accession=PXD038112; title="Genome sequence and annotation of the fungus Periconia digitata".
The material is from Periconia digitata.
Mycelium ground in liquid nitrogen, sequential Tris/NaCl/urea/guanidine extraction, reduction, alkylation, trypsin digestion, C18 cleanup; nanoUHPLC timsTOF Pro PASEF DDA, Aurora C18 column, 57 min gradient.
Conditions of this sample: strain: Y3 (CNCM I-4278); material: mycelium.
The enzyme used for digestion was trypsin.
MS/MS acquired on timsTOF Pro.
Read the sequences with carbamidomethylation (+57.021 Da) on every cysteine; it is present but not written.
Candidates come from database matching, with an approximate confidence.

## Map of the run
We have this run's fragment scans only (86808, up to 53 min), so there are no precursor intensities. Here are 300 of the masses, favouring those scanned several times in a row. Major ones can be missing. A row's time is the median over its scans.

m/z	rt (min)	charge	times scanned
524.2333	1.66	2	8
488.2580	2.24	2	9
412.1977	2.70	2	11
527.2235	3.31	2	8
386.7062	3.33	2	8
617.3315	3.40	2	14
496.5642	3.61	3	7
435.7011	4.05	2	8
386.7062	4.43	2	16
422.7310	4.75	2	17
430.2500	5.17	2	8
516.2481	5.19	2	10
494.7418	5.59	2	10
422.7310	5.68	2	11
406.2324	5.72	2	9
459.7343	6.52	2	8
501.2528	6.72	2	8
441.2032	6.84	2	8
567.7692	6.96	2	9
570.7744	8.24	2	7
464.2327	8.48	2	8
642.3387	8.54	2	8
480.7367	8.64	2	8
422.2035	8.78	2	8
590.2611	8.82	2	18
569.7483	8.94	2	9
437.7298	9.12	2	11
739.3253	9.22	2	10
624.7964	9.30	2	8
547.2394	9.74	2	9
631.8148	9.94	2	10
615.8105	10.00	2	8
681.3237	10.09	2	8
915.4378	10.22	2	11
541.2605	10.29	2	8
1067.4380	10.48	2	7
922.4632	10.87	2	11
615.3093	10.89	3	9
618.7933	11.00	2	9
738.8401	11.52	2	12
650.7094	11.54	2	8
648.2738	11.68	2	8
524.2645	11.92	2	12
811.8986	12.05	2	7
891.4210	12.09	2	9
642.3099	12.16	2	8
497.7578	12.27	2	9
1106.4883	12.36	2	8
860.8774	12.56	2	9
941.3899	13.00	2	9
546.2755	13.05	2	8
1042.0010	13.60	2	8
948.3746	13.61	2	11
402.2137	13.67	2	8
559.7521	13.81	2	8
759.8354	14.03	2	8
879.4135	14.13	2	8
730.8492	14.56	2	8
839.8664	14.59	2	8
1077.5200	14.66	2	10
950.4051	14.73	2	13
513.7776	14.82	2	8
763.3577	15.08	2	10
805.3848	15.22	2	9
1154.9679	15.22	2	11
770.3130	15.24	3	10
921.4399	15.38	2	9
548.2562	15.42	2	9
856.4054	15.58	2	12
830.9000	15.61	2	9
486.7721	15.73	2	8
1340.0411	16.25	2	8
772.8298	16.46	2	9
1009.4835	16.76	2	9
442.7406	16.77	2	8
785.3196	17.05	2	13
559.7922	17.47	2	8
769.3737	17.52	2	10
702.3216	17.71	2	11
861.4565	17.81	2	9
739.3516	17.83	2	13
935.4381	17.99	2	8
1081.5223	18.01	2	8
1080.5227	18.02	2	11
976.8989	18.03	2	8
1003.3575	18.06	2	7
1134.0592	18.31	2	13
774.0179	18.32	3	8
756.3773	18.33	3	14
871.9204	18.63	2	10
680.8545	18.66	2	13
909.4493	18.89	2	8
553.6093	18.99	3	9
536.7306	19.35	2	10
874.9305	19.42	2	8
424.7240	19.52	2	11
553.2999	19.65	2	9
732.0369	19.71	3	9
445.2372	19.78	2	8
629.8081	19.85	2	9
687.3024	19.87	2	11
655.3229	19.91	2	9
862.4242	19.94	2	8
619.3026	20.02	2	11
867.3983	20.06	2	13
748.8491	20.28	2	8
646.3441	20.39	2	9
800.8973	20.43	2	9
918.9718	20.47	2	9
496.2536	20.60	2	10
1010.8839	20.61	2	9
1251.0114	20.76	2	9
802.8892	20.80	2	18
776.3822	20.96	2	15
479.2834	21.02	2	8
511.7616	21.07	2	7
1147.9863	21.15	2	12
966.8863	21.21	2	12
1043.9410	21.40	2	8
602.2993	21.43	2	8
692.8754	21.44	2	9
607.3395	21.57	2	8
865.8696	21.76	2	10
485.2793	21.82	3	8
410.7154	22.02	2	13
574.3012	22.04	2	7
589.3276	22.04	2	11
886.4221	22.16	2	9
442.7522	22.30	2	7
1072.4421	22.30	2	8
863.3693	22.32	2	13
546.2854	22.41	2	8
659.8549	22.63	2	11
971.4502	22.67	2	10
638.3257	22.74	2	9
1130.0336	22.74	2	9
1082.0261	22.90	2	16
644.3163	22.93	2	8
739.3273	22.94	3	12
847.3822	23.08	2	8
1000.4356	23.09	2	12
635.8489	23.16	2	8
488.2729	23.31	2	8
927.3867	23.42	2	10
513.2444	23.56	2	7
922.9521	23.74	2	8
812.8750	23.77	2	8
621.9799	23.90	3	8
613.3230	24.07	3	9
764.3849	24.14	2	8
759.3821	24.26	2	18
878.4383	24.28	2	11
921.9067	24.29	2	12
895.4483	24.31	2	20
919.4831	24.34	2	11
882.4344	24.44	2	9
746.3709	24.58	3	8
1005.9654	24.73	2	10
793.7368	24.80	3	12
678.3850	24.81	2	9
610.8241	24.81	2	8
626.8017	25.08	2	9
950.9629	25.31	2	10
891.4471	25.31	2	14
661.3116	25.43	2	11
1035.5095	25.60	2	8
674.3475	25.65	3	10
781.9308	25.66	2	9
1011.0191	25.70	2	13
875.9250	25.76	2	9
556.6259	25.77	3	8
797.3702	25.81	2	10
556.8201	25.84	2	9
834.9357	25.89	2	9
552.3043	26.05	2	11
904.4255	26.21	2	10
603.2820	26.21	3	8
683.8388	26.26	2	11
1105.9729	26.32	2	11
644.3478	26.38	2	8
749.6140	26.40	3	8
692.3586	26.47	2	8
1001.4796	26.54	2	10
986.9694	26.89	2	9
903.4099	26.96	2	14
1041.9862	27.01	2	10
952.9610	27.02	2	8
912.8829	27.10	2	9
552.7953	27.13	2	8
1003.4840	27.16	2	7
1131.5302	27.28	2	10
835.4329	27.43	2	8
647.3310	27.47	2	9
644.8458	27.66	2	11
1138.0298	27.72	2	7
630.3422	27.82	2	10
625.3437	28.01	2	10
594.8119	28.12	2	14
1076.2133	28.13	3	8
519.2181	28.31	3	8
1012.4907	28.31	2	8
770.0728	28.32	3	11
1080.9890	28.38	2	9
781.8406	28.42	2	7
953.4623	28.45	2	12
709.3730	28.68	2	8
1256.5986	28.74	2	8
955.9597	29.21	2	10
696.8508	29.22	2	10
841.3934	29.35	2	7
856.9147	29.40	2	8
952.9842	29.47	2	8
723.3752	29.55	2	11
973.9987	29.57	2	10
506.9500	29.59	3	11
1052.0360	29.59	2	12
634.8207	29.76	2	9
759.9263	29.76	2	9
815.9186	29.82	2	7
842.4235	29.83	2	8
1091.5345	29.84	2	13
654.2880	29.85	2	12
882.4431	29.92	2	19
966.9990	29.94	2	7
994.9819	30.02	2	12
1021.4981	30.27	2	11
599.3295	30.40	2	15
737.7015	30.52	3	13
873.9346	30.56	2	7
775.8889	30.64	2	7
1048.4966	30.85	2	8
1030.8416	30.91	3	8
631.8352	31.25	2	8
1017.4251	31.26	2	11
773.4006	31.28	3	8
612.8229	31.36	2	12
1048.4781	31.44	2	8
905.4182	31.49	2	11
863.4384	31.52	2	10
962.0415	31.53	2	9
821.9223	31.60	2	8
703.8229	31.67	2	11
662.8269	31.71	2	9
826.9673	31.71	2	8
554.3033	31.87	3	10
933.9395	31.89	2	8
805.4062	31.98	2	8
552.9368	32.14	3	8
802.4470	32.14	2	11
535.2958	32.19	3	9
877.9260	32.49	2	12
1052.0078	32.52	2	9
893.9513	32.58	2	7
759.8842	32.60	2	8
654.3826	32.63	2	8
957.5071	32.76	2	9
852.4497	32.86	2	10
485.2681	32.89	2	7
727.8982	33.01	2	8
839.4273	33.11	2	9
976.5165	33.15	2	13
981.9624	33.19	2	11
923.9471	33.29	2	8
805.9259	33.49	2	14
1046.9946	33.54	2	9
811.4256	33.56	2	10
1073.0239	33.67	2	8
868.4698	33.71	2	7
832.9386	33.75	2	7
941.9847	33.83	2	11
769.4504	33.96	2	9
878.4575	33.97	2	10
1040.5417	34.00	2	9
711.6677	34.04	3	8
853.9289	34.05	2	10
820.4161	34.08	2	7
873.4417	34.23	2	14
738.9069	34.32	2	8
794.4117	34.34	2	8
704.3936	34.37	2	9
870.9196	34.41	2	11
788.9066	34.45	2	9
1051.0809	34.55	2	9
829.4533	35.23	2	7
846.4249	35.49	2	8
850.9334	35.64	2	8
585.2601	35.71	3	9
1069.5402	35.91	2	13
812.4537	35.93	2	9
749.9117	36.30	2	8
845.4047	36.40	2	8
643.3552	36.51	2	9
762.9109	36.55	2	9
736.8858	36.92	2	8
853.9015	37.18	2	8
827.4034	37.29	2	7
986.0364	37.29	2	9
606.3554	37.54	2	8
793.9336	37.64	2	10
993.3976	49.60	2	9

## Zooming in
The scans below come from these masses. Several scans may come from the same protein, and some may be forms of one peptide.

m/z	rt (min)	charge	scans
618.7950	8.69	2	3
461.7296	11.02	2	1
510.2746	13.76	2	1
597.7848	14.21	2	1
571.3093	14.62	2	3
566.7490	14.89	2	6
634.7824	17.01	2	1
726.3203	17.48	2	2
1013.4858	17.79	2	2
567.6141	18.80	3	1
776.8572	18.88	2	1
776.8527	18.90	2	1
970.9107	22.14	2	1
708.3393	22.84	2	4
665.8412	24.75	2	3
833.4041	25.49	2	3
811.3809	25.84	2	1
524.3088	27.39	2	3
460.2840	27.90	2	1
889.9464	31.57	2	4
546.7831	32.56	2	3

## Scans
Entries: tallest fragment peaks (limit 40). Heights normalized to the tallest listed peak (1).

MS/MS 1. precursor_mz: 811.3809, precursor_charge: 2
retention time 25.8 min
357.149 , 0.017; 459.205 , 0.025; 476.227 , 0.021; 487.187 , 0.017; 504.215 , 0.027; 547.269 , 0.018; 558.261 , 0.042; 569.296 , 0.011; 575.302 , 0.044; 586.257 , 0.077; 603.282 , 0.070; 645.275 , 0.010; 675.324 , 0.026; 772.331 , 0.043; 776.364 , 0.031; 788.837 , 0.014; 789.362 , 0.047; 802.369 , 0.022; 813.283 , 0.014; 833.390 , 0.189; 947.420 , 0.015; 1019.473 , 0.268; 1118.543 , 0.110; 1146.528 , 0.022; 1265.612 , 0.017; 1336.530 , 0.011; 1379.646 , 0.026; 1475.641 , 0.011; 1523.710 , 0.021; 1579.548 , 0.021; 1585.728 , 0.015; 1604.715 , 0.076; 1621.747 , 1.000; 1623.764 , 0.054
ID: GGAGNFVWGTGAAAEEK
Estimated confidence: 0.99
Ion assignments: {"b5": 357.149, "y4-NH3": 459.205, "y4": 476.227, "b6-NH3": 487.187, "b6": 504.215, "y5": 547.269, "b7-NH3": 586.257, "b7": 603.282, "y7": 675.324, "b8-NH3": 772.331, "y8": 776.364, "b8": 789.362, "prec-H2O++": 802.369, "y9": 833.390, "b10": 947.420, "y10": 1019.473, "y11": 1118.543, "b13": 1146.528, "y12": 1265.612, "y13": 1379.646, "b16": 1475.641, "prec": 1621.747}

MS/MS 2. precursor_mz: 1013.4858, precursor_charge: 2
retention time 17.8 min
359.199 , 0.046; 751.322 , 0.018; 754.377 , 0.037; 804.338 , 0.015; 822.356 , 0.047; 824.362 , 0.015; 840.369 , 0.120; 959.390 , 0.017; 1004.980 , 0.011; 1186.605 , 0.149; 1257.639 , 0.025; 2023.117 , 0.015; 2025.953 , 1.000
ID: TGTFSSSTAPPTSSSATVPSR
Estimated confidence: 0.60
Ion assignments: {"y3": 359.199, "b8-H2O": 751.322, "b9-H2O": 822.356, "b9": 840.369, "prec-NH3++": 1004.980, "y12": 1186.605, "y13": 1257.639}

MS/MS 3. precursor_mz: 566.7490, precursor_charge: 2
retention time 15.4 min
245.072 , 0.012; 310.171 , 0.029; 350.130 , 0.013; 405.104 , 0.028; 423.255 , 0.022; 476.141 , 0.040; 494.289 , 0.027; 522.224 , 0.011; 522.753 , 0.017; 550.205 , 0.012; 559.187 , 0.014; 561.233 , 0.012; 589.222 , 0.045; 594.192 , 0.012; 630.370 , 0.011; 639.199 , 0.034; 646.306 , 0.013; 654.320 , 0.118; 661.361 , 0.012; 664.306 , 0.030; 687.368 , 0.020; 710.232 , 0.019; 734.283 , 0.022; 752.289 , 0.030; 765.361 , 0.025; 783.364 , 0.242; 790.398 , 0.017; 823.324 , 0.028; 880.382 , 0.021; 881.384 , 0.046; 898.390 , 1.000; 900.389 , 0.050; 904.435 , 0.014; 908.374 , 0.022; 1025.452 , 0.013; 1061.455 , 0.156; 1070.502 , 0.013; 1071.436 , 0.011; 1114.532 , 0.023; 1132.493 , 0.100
ID: AYDECAIYK
Estimated confidence: 0.99
Ion assignments: {"internal DE": 245.072, "y2": 310.171, "b3": 350.130, "internal DEC": 405.104, "y3": 423.255, "internal DECA": 476.141, "y4": 494.289, "y8-H2O++": 522.224, "b5": 639.199, "y5": 654.320, "b6": 710.232, "y6-H2O": 765.361, "y6": 783.364, "b7": 823.324, "y7-H2O": 880.382, "y7": 898.390, "y8": 1061.455}

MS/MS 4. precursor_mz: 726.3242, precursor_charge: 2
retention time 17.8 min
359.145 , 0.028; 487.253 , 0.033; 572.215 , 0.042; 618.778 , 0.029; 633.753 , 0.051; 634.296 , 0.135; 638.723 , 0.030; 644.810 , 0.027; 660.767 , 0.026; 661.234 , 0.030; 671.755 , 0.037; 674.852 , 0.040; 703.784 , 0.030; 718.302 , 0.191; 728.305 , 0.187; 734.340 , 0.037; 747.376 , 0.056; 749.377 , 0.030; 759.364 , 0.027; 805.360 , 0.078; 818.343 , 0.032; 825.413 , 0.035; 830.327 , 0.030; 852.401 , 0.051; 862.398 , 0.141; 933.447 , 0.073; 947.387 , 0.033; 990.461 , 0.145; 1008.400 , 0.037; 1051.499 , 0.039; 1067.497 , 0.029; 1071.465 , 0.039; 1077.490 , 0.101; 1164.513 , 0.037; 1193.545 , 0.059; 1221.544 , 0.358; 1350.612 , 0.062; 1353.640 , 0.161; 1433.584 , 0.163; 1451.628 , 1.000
ID: TEGSSGADIEGLCR
Estimated confidence: 0.99
Ion assignments: {"y5": 634.296, "y6": 747.376, "b9": 818.343, "y7": 862.398, "y8": 933.447, "b10": 947.387, "y9": 990.461, "y10": 1077.490, "y11": 1164.513, "y12": 1221.544, "y13": 1350.612, "prec": 1451.628}

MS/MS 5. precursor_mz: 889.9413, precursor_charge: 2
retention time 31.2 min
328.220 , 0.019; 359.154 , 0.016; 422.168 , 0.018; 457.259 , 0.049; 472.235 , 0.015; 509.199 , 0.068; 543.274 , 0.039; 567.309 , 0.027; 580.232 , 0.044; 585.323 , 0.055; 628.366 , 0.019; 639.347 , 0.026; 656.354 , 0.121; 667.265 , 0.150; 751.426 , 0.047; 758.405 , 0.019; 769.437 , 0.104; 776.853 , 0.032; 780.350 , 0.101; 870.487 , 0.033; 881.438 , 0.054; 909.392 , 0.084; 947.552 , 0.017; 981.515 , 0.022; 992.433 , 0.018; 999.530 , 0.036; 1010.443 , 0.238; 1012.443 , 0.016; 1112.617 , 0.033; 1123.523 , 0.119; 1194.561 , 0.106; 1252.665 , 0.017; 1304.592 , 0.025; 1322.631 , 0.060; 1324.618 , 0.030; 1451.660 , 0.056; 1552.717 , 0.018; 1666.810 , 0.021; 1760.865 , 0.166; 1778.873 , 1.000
ID: LLTEQAITELSASCDK
Estimated confidence: 0.99
Ion assignments: {"b3": 328.220, "internal TEQ": 359.154, "y3": 422.168, "b4": 457.259, "internal LTEQ": 472.235, "y4": 509.199, "b5-H2O": 567.309, "y5": 580.232, "b5": 585.323, "a6": 628.366, "b6": 656.354, "y6": 667.265, "b7-H2O": 751.426, "b7": 769.437, "y14++": 776.853, "y7": 780.350, "b8": 870.487, "prec-NH3++": 881.438, "y8": 909.392, "b9-H2O": 981.515, "y9-H2O": 992.433, "b9": 999.530, "y9": 1010.443, "b10": 1112.617, "y10": 1123.523, "y11": 1194.561, "b12-H2O": 1252.665, "y12-H2O": 1304.592, "y12": 1322.631, "y13": 1451.660, "y14": 1552.717, "prec": 1778.873}

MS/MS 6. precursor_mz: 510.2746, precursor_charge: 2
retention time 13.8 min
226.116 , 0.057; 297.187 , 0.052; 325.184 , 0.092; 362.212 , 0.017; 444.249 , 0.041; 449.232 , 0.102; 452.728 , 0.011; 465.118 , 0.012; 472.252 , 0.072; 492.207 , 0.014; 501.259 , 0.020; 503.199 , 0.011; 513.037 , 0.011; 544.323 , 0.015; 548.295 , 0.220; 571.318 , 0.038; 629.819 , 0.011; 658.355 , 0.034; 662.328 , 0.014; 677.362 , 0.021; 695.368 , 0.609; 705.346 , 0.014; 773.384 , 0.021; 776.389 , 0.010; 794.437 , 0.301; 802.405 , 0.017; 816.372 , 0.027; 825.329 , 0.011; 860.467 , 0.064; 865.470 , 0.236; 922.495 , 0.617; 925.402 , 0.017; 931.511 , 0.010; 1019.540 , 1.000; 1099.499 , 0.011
ID: PGAVFVSGSAK
Estimated confidence: 0.99
Ion assignments: {"b3": 226.116, "b4": 325.184, "y5": 449.232, "b5": 472.252, "y6": 548.295, "b6": 571.318, "b7": 658.355, "y7-H2O": 677.362, "y7": 695.368, "y8": 794.437, "b9": 802.405, "y9": 865.470, "y10": 922.495, "prec": 1019.540}

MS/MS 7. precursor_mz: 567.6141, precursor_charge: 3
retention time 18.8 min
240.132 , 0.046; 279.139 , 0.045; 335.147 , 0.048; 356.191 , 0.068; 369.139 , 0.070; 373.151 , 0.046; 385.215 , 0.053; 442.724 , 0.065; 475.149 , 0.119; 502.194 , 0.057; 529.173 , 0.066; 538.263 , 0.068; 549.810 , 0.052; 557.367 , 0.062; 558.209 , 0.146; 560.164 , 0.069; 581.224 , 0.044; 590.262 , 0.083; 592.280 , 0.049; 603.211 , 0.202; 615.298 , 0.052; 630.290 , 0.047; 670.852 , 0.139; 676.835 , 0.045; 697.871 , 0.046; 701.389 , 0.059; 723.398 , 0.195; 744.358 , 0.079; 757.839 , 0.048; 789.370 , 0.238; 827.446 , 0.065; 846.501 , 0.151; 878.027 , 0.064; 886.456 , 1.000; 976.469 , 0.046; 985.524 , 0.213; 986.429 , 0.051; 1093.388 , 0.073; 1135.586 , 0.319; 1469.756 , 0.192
ID: ACENAGIVPDEIKER
Estimated confidence: 0.90
Ion assignments: {"internal NAGI": 356.191, "b4": 475.149, "b5-NH3": 529.173, "y9++": 549.810, "b6": 603.211, "y12++": 670.852, "y7": 886.456, "y8": 985.524, "y13": 1469.756}

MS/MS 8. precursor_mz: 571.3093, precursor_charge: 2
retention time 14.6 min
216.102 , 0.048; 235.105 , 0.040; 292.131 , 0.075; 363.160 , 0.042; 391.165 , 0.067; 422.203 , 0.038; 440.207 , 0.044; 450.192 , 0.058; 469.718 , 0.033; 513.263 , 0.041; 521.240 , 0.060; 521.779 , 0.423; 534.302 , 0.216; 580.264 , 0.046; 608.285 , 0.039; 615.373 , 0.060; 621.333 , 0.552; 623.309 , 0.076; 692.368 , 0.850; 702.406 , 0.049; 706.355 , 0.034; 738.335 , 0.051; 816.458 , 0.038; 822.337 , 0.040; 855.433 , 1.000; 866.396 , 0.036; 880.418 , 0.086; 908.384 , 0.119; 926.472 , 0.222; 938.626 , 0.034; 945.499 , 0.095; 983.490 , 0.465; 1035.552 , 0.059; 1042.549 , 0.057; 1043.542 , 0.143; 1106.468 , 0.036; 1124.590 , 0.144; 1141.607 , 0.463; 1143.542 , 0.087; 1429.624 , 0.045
ID: VPENSVVNVGK
Estimated confidence: 0.90
Ion assignments: {"b4-H2O": 422.203, "b4": 440.207, "y10-NH3++": 513.263, "y10++": 521.779, "y6": 615.373, "y7": 702.406, "y8": 816.458, "y9": 945.499, "y10": 1042.549}

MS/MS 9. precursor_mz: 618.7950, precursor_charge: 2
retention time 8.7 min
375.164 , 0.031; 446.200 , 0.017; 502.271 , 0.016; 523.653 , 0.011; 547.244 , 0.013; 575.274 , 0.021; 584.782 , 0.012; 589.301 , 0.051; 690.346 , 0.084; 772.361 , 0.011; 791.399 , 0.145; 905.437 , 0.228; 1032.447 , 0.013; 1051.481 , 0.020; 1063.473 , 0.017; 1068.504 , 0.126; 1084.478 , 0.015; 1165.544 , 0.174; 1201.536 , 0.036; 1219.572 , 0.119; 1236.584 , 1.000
ID: APYNTTSNNVR
Estimated confidence: 0.99
Ion assignments: {"internal PYN": 375.164, "b4": 446.200, "y4": 502.271, "b5": 547.244, "y5": 589.301, "y6": 690.346, "y7": 791.399, "y8": 905.437, "y9-NH3": 1051.481, "y9": 1068.504, "y10": 1165.544, "prec": 1236.584}

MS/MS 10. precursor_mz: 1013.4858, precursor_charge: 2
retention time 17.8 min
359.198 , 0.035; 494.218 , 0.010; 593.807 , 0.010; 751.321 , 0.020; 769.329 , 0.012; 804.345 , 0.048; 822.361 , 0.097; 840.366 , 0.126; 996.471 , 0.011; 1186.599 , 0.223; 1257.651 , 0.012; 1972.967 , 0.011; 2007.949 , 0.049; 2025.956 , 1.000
ID: TGTFSSSTAPPTSSSATVPSR
Estimated confidence: 0.60
Ion assignments: {"y3": 359.198, "b5": 494.218, "y12++": 593.807, "b8-H2O": 751.321, "b8": 769.329, "b9-H2O": 822.361, "b9": 840.366, "y12": 1186.599, "y13": 1257.651, "prec": 2025.956}

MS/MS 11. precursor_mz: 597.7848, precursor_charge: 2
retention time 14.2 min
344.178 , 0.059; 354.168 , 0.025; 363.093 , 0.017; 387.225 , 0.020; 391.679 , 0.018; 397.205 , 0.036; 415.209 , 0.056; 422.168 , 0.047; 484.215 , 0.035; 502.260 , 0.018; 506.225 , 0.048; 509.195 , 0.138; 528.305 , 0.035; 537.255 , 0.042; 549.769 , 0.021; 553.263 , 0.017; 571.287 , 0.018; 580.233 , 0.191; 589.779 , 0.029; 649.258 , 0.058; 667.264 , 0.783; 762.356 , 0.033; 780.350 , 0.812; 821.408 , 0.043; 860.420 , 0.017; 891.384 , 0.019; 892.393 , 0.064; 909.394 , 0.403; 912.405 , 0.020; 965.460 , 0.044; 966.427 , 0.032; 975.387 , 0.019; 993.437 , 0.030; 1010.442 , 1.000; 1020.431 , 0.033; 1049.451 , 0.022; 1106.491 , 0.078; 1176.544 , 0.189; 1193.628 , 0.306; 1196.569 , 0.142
Compared with scan 5, this peptide measures about 584.31 Da lighter. The peaks in common include scan 5's y3, y4, y5, y6, y7, y8 and y9. Shifted by that mass: scan 5's b9 to 415.209 (b4 here), b10 to 528.305 (b5 here).
ID: AITELSASCDK
Estimated confidence: 0.99
Ion assignments: {"internal ITE": 344.178, "internal SCD": 363.093, "b4-H2O": 397.205, "b4": 415.209, "y3": 422.168, "y4": 509.195, "b5": 528.305, "y10-H2O++": 553.263, "y5": 580.233, "y6-H2O": 649.258, "y6": 667.264, "y7-H2O": 762.356, "y7": 780.350, "y8-H2O": 891.384, "y8": 909.394, "y9": 1010.442, "y10-NH3": 1106.491}

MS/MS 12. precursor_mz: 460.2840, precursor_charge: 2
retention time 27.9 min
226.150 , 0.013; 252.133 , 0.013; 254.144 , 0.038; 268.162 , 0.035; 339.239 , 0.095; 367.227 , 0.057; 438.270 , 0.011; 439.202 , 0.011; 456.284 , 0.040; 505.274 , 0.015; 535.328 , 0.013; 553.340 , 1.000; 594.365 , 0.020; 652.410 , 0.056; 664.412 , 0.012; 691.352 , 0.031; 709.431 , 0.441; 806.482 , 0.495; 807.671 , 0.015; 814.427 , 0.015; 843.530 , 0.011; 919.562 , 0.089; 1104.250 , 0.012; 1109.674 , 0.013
ID: LPGVPALRP
Estimated confidence: 0.99
Ion assignments: {"b3": 268.162, "a4": 339.239, "b4": 367.227, "y4": 456.284, "b6": 535.328, "y5": 553.340, "y6": 652.410, "y7": 709.431, "y8": 806.482, "prec": 919.562}

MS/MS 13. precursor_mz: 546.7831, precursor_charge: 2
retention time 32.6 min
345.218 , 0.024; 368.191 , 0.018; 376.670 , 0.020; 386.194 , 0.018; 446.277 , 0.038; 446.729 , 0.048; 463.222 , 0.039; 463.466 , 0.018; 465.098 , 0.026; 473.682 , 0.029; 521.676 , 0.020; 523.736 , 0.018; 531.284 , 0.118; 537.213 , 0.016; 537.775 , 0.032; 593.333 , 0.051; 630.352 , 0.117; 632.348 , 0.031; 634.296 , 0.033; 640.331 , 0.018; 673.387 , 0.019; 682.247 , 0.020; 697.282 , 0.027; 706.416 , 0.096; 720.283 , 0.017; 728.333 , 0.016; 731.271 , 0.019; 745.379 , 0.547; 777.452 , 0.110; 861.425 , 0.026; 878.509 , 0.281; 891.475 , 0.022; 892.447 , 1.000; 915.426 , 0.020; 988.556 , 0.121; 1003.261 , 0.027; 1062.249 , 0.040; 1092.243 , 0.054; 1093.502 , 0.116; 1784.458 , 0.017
ID: SIFDVDAGLR
Estimated confidence: 0.99
Ion assignments: {"y3": 345.218, "y8++": 446.729, "b4": 463.222, "y5": 531.284, "prec-H2O++": 537.775, "y6": 630.352, "y7": 745.379, "y8": 892.447}

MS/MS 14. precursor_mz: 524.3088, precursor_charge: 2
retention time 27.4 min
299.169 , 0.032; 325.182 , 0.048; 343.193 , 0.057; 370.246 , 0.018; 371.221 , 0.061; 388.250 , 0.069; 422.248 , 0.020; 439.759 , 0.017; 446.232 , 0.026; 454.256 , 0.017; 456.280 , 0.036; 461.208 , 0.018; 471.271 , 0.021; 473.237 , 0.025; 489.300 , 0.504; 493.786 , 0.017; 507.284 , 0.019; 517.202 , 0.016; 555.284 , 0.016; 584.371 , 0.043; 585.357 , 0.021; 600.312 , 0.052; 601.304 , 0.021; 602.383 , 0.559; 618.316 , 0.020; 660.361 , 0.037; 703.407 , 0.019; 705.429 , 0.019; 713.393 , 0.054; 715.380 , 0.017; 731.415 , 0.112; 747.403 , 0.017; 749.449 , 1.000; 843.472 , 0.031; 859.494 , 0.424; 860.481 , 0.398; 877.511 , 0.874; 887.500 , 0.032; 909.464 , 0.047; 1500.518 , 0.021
ID: AVQFITQLK
Estimated confidence: 0.99
Ion assignments: {"b3": 299.169, "internal ITQ-H2O": 325.182, "internal ITQ": 343.193, "y3-NH3": 371.221, "y3": 388.250, "b4": 446.232, "internal ITQL": 456.280, "y4": 489.300, "y5-H2O": 584.371, "y5-NH3": 585.357, "y5": 602.383, "b6": 660.361, "y6": 749.449, "y7-H2O": 859.494, "y7-NH3": 860.481, "y7": 877.511}

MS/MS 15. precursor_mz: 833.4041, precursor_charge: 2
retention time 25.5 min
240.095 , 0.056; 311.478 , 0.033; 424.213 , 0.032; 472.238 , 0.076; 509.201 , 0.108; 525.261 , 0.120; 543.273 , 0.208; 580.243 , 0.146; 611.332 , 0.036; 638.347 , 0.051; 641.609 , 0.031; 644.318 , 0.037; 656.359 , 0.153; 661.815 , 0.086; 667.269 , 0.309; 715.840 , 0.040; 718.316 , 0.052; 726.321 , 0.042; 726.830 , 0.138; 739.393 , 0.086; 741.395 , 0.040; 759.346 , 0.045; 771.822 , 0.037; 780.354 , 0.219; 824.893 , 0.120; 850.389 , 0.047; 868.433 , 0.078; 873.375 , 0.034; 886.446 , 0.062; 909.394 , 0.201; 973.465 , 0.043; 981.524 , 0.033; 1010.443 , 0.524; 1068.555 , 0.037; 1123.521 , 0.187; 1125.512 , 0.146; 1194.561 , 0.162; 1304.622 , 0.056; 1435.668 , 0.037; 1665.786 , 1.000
Relative to scan 5, this peptide measures about 113.07 Da lighter. The peaks in common include that scan's y4, y5, y6, y7, y8, y9, y10 and y11. Moved by the same mass: that scan's b5 to 472.238 (b4 here), b6 to 543.273 (b5 here), b7 to 656.359 (b6 here), b9 to 886.446 (b8 here).
ID: LTEQAITELSASCDK
Estimated confidence: 0.99
Ion assignments: {"b4": 472.238, "y4": 509.201, "b5-H2O": 525.261, "b5": 543.273, "y5": 580.243, "b6-H2O": 638.347, "b6": 656.359, "y12++": 661.815, "y6": 667.269, "b7-H2O": 739.393, "y7": 780.354, "prec-NH3++": 824.893, "b8-H2O": 868.433, "b8": 886.446, "y8": 909.394, "b9-H2O": 981.524, "y9": 1010.443, "b10-H2O": 1068.555, "y10": 1123.521, "y11": 1194.561, "y12-H2O": 1304.622, "prec": 1665.786}

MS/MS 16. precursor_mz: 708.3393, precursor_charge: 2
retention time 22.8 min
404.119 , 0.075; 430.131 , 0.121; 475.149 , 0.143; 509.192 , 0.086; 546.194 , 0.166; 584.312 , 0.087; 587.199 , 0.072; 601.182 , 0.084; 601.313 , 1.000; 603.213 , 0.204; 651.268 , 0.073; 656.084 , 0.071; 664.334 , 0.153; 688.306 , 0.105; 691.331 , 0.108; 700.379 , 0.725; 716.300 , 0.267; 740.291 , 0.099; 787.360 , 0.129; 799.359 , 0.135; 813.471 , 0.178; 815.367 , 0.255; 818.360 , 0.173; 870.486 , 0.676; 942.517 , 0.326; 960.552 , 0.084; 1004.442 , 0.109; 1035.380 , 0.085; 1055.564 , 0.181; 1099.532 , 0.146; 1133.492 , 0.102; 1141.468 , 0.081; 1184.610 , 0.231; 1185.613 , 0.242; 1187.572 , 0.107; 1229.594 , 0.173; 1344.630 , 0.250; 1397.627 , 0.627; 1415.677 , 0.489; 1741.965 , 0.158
Compared with scan 7, the neutral mass is about 285.16 Da lighter. The peaks in common include that scan's b4 and b6. Moved by the same mass: scan 7's y7 to 601.313 (y5 here), y8 to 700.379 (y6 here), y13 to 1184.610 (y11 here).
ID: ACENAGIVPDEIK
Estimated confidence: 0.99
Ion assignments: {"internal CEN": 404.119, "b4": 475.149, "b5": 546.194, "y5": 601.313, "b6": 603.213, "a7": 688.306, "y6": 700.379, "b7": 716.300, "y7": 813.471, "b8": 815.367, "y8": 870.486, "y10": 1055.564, "y11": 1184.610, "y11 isotope": 1185.613, "y12": 1344.630, "prec": 1415.677}

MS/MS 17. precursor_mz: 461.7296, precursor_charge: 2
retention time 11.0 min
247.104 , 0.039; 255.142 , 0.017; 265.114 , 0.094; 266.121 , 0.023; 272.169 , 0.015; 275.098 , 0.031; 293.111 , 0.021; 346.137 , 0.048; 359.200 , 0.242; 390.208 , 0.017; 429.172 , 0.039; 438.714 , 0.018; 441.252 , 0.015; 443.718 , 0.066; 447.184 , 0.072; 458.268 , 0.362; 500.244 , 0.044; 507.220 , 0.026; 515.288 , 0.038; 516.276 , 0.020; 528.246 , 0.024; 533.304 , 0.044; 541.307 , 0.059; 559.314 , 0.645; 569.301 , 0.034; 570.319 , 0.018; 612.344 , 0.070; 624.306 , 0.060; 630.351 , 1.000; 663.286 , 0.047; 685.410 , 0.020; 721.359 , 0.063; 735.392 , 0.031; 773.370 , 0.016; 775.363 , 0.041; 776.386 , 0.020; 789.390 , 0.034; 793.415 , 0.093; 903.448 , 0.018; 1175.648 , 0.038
ID: EYATVSRP
Estimated confidence: 0.99
Ion assignments: {"y2-NH3": 255.142, "a2": 265.114, "y2": 272.169, "b2-H2O": 275.098, "b2": 293.111, "b3-H2O": 346.137, "y3": 359.200, "b4-H2O": 447.184, "y4": 458.268, "y5-H2O": 541.307, "y5": 559.314, "y6-H2O": 612.344, "y6": 630.351, "y7-NH3": 776.386, "y7": 793.415}

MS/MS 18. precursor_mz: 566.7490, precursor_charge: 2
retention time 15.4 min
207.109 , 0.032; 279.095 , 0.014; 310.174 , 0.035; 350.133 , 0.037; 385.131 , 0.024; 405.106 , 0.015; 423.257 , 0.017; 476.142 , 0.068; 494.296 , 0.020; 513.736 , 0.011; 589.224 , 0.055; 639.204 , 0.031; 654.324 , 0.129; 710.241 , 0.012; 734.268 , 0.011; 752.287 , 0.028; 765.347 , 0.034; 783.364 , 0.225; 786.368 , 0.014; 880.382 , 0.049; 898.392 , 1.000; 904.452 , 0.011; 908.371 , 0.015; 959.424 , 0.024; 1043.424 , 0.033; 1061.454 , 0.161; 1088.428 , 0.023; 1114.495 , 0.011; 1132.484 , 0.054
The same precursor as scan 3 and at about the same time. Recurring here: that scan's b6, y2, y3, y4, y5, y6, y7 and y8.
ID: AYDECAIYK
Estimated confidence: 0.99
Ion assignments: {"a2": 207.109, "internal YD": 279.095, "y2": 310.174, "b3": 350.133, "internal DEC": 405.106, "y3": 423.257, "internal DECA": 476.142, "y4": 494.296, "b5": 639.204, "y5": 654.324, "b6": 710.241, "y6": 783.364, "y7-H2O": 880.382, "y7": 898.392, "y8": 1061.454, "prec": 1132.484}

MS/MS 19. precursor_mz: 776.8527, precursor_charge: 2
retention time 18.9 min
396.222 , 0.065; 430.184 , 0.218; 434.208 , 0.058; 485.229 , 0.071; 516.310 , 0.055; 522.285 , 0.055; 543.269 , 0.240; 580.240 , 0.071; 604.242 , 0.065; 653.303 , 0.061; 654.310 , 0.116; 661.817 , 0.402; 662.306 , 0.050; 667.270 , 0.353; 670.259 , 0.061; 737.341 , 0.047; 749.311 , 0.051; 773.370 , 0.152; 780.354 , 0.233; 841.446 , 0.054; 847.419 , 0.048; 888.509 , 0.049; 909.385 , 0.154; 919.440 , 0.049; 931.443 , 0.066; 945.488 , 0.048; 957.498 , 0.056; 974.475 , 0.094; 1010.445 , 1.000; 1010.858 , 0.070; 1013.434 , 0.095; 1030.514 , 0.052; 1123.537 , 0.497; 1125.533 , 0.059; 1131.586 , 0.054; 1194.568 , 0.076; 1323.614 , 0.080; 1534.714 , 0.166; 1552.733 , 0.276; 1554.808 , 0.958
Compared with scan 15, this peptide measures about 113.10 Da lighter. The peaks in common include scan 15's y5, y6, y7, y8, y9, y10, y11 and y12++. Shifted by that mass: that scan's b6 to 543.269 (b5 here).
ID: TEQAITELSASCDK
Estimated confidence: 0.99
Ion assignments: {"b5": 543.269, "y5": 580.240, "y12-NH3++": 653.303, "y12++": 661.817, "y6": 667.270, "b7": 773.370, "y7": 780.354, "y8": 909.385, "y9": 1010.445, "y10": 1123.537, "y11": 1194.568}

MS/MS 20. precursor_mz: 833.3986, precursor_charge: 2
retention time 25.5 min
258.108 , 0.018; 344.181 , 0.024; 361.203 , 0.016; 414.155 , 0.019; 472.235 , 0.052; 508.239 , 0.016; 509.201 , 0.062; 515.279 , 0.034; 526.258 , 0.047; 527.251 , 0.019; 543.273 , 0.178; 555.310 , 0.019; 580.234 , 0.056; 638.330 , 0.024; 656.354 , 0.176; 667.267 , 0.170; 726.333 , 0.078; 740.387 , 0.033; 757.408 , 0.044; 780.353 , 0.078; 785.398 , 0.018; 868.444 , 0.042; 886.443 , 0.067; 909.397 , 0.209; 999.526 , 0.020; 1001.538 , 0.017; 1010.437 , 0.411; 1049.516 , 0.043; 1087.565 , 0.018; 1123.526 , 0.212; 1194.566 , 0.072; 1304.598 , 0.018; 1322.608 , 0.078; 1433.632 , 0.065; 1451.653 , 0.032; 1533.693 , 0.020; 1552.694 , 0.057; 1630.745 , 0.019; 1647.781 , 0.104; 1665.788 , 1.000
Same precursor as scan 15 and at about the same time. Recurring here: scan 15's y4, y5, y6, y7, y8, y9, y10 and y11.
ID: LTEQAITELSASCDK
Estimated confidence: 0.99
Ion assignments: {"internal EQ": 258.108, "b3": 344.181, "b4": 472.235, "y4": 509.201, "a5": 515.279, "b5-NH3": 526.258, "b5": 543.273, "y5": 580.234, "b6": 656.354, "y6": 667.267, "y13++": 726.333, "b7-NH3": 740.387, "b7": 757.408, "y7": 780.353, "b8-H2O": 868.444, "b8": 886.443, "y8": 909.397, "b9": 999.526, "y9": 1010.437, "y10": 1123.526, "y11": 1194.566, "y12-H2O": 1304.598, "y12": 1322.608, "y13-H2O": 1433.632, "y13": 1451.653, "y14": 1552.694, "prec": 1665.788}

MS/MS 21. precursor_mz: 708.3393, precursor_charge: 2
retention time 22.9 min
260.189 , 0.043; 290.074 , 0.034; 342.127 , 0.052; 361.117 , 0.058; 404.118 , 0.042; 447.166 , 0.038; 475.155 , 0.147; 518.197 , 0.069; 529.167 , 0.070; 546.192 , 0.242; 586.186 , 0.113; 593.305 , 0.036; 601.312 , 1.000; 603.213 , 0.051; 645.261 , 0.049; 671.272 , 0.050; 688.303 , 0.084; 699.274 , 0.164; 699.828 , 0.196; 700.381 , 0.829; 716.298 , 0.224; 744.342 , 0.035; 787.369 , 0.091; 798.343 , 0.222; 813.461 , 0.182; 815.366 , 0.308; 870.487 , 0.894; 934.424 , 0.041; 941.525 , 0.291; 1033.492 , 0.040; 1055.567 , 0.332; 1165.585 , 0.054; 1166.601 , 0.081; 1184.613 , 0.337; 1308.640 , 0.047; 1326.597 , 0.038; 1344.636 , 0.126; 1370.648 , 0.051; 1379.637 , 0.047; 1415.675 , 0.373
The same precursor as scan 16 and at about the same time. Shared peaks include that scan's b8, y5, y6, y7, y8, y10, y11 and y12.
ID: ACENAGIVPDEIK
Estimated confidence: 0.99
Ion assignments: {"internal PDE": 342.127, "b3": 361.117, "internal CEN": 404.118, "b4": 475.155, "a5": 518.197, "b5-NH3": 529.167, "b5": 546.192, "b6-NH3": 586.186, "y5": 601.312, "b6": 603.213, "a7": 688.303, "b7-NH3": 699.274, "prec-NH3++": 699.828, "y6": 700.381, "b7": 716.298, "a8": 787.369, "b8-NH3": 798.343, "y7": 813.461, "b8": 815.366, "y8": 870.487, "y9": 941.525, "y10": 1055.567, "y11-H2O": 1166.601, "y11": 1184.613, "y12": 1344.636, "prec": 1415.675}

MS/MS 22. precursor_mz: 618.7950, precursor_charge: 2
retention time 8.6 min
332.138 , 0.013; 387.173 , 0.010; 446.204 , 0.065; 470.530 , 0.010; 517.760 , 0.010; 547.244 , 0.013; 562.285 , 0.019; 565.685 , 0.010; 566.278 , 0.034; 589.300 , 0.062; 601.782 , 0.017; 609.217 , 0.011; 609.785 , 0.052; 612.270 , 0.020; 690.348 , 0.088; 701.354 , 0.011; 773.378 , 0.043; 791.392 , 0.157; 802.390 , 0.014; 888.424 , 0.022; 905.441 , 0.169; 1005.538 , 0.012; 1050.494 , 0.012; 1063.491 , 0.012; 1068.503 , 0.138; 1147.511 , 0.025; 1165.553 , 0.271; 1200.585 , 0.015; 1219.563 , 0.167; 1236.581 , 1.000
The same precursor as scan 9 and at about the same time. Recurring here: that scan's b4, b5, y5, y6, y7, y8, y9 and y10.
ID: APYNTTSNNVR
Estimated confidence: 0.99
Ion assignments: {"b4": 446.204, "b5": 547.244, "y5": 589.300, "prec-H2O++": 609.785, "y6": 690.348, "y7-H2O": 773.378, "y7": 791.392, "y8-NH3": 888.424, "y8": 905.441, "y9-H2O": 1050.494, "y9": 1068.503, "y10": 1165.553, "prec": 1236.581}

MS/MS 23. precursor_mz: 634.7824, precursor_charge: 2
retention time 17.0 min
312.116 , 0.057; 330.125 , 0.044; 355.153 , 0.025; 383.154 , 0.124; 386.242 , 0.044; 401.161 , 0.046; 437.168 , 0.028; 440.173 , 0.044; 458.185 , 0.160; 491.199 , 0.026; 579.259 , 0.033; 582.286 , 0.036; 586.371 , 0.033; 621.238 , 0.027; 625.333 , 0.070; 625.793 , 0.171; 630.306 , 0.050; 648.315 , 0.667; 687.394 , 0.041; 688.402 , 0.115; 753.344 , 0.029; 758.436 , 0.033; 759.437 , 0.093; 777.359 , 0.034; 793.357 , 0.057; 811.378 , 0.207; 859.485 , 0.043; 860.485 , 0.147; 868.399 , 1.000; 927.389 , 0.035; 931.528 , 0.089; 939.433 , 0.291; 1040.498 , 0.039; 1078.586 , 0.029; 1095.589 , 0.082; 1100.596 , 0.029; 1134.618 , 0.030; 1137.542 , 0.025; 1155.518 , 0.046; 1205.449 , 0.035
ID: [Acetyl]-ADTAGYPTDTSK
Estimated confidence: 0.99
Ion assignments: {"b3-H2O": 312.116, "b3": 330.125, "b4-H2O": 383.154, "b4": 401.161, "b5-H2O": 440.173, "b5": 458.185, "b6": 621.238, "y6-H2O": 630.306, "y6": 648.315, "y7-H2O": 793.357, "y7": 811.378, "y8": 868.399, "y9": 939.433, "y10": 1040.498, "y11": 1155.518}

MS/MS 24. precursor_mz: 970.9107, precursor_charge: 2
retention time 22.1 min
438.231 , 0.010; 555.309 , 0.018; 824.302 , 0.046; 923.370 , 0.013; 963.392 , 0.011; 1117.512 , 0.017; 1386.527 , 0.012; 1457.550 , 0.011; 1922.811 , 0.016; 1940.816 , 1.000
ID: VGLDVASSCEVGNCGTCR
Estimated confidence: 0.60
Ion assignments: {"b6": 555.309, "y7": 824.302, "y8": 923.370, "b11": 1117.512, "y12": 1386.527, "y13": 1457.550, "prec": 1940.816}

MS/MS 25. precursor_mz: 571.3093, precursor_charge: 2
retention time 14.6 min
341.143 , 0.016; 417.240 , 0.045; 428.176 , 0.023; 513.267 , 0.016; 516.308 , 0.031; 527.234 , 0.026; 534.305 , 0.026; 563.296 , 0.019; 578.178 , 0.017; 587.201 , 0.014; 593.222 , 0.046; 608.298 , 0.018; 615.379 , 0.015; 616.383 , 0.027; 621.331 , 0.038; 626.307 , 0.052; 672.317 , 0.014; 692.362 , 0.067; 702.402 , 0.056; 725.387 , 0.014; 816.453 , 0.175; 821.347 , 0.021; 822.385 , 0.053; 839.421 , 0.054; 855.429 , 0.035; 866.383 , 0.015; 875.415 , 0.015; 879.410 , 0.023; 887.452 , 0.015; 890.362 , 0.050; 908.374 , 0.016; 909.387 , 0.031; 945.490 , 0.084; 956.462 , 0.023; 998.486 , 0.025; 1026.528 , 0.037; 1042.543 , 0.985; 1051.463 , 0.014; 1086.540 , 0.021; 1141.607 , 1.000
Same precursor as scan 8 and at about the same time. The peaks in common include scan 8's y6, y7, y8, y9 and y10.
ID: VPENSVVNVGK
Estimated confidence: 0.99
Ion assignments: {"internal PEN": 341.143, "y4": 417.240, "internal PENS": 428.176, "y10-NH3++": 513.267, "y5": 516.308, "b5": 527.234, "b6-H2O": 608.298, "y6": 615.379, "b6": 626.307, "y7": 702.402, "b7": 725.387, "y8": 816.453, "b8-NH3": 822.385, "b8": 839.421, "y9": 945.490, "y10": 1042.543, "prec": 1141.607}

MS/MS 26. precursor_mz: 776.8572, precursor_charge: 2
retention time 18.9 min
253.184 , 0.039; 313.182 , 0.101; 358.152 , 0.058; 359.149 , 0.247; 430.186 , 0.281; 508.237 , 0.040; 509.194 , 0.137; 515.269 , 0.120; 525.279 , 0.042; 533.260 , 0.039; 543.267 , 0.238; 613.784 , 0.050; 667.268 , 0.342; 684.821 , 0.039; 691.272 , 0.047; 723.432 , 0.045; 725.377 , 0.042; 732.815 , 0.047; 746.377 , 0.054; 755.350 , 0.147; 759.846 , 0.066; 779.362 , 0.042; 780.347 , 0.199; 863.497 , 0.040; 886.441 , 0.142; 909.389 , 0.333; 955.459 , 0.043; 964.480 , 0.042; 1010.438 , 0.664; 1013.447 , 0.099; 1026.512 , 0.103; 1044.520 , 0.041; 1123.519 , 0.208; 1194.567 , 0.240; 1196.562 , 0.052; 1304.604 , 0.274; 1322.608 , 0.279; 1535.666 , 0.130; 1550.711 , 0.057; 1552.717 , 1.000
Same precursor as scan 19 and at about the same time. Recurring here: scan 19's b5, y6, y7, y8, y9, y10 and y11.
ID: TEQAITELSASCDK
Estimated confidence: 0.99
Ion assignments: {"internal QAI": 313.182, "b3": 359.149, "b4": 430.186, "y4": 509.194, "b5": 543.267, "y6": 667.268, "b7-H2O": 755.350, "y7": 780.347, "b8": 886.441, "y8": 909.389, "b9-H2O": 955.459, "y9": 1010.438, "b10-H2O": 1026.512, "b10": 1044.520, "y10": 1123.519, "y11": 1194.567, "y12-H2O": 1304.604, "y12": 1322.608}

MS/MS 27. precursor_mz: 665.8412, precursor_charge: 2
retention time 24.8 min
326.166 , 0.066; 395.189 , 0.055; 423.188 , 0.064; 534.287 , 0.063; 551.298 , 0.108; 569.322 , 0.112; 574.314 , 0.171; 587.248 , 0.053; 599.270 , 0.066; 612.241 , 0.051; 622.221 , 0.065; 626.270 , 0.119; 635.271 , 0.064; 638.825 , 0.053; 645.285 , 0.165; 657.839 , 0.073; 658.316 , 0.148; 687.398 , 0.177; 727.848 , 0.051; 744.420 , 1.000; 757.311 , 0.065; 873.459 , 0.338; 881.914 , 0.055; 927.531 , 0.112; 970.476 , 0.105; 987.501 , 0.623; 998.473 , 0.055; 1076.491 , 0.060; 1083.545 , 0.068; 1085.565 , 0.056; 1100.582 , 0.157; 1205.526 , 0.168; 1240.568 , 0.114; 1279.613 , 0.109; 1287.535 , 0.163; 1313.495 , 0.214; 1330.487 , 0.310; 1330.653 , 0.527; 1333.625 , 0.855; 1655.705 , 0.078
ID: ETINEGINELAK
Estimated confidence: 0.99
Ion assignments: {"b3-H2O": 326.166, "y5": 574.314, "b6-H2O": 626.270, "y6": 687.398, "y7": 744.420, "y8": 873.459, "y9-NH3": 970.476, "y9": 987.501, "y10": 1100.582}

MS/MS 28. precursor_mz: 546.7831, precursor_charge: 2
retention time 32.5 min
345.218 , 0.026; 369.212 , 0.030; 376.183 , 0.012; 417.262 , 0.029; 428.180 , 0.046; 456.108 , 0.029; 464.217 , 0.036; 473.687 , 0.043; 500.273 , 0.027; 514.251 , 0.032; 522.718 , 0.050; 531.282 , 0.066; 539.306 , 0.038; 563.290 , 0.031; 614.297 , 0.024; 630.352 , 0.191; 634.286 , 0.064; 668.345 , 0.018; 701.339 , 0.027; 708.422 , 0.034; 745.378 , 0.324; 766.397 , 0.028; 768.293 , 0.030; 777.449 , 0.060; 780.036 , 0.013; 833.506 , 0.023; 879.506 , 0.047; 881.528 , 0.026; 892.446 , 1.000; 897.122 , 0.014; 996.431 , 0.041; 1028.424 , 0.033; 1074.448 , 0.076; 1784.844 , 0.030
The same precursor as scan 13 and at about the same time. Recurring here: that scan's y3, y5, y6, y7 and y8.
ID: SIFDVDAGLR
Estimated confidence: 0.99
Ion assignments: {"y3": 345.218, "internal IFD": 376.183, "y5": 531.282, "y6": 630.352, "y7": 745.378, "y8": 892.446}

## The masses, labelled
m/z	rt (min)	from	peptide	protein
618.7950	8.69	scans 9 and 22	APYNTTSNNVR	60S ribosomal protein L34 (A0A9W4UET1)
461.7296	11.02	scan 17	EYATVSRP	60S ribosomal protein L34 (A0A9W4UET1)
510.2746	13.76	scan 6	PGAVFVSGSAK	Uncharacterized protein (A0A9W4XLP2)
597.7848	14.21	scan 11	AITELSASCDK	BHLH domain-containing protein (A0A9W4U7X9)
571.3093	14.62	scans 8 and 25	VPENSVVNVGK	Uncharacterized protein (A0A9W4XLP2)
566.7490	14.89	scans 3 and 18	AYDECAIYK	BHLH domain-containing protein (A0A9W4U7X9)
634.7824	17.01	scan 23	[Acetyl]-ADTAGYPTDTSK	BHLH domain-containing protein (A0A9W4U7X9)
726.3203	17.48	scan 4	TEGSSGADIEGLCR	AAA+ ATPase domain-containing protein (A0A9W4UR95)
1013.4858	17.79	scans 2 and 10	TGTFSSSTAPPTSSSATVPSR (uncertain)	Uncharacterized protein (A0A9W4XLP2), if the peptide is right
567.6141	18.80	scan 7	ACENAGIVPDEIKER	BHLH domain-containing protein (A0A9W4U7X9)
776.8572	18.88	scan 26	TEQAITELSASCDK	BHLH domain-containing protein (A0A9W4U7X9)
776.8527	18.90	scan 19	TEQAITELSASCDK	BHLH domain-containing protein (A0A9W4U7X9)
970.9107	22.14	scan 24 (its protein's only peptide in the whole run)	VGLDVASSCEVGNCGTCR (uncertain)	3-chlorobenzoate-3,4-dioxygenase reductase subunit (A0A9W4U8X2), if the peptide is right (rests on one peptide)
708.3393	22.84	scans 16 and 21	ACENAGIVPDEIK	BHLH domain-containing protein (A0A9W4U7X9)
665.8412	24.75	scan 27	ETINEGINELAK	BHLH domain-containing protein (A0A9W4U7X9)
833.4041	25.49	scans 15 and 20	LTEQAITELSASCDK	BHLH domain-containing protein (A0A9W4U7X9)
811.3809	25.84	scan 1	GGAGNFVWGTGAAAEEK	Uncharacterized protein (A0A9W4XLP2)
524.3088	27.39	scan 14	AVQFITQLK	BHLH domain-containing protein (A0A9W4U7X9)
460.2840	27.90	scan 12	LPGVPALRP	60S ribosomal protein L34 (A0A9W4UET1)
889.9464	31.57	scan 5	LLTEQAITELSASCDK	BHLH domain-containing protein (A0A9W4U7X9)
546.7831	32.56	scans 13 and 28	SIFDVDAGLR	AAA+ ATPase domain-containing protein (A0A9W4UR95)

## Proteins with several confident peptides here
- Scans 1, 6, 8 and 25: 3 peptides of Uncharacterized protein (PDIGIT_LOCUS6146, A0A9W4XLP2). These scans cover residues 90-100, 104-120 and 146-156 of its 167 residues. Scans 2 and 10 may belong here too.
- Scans 3, 5, 7, 11, 14, 15, 16, 18, 19, 20, 21, 23, 26 and 27: 10 peptides of BHLH domain-containing protein (PDIGIT_LOCUS4162, A0A9W4U7X9). These scans cover residues 2-13, 192-203, 219-227, 242-257, 265-273 and 275-289 of its 297 residues.
- Scans 4, 13 and 28: 2 peptides of AAA+ ATPase domain-containing protein (PDIGIT_LOCUS13814, A0A9W4UR95). These scans cover residues 356-365 and 674-687 of its 741 residues.
- Scans 9, 12, 17 and 22: 3 peptides of 60S ribosomal protein L34 (PDIGIT_LOCUS7723, A0A9W4UET1). These scans cover residues 12-22, 52-60 and 62-69 of its 114 residues.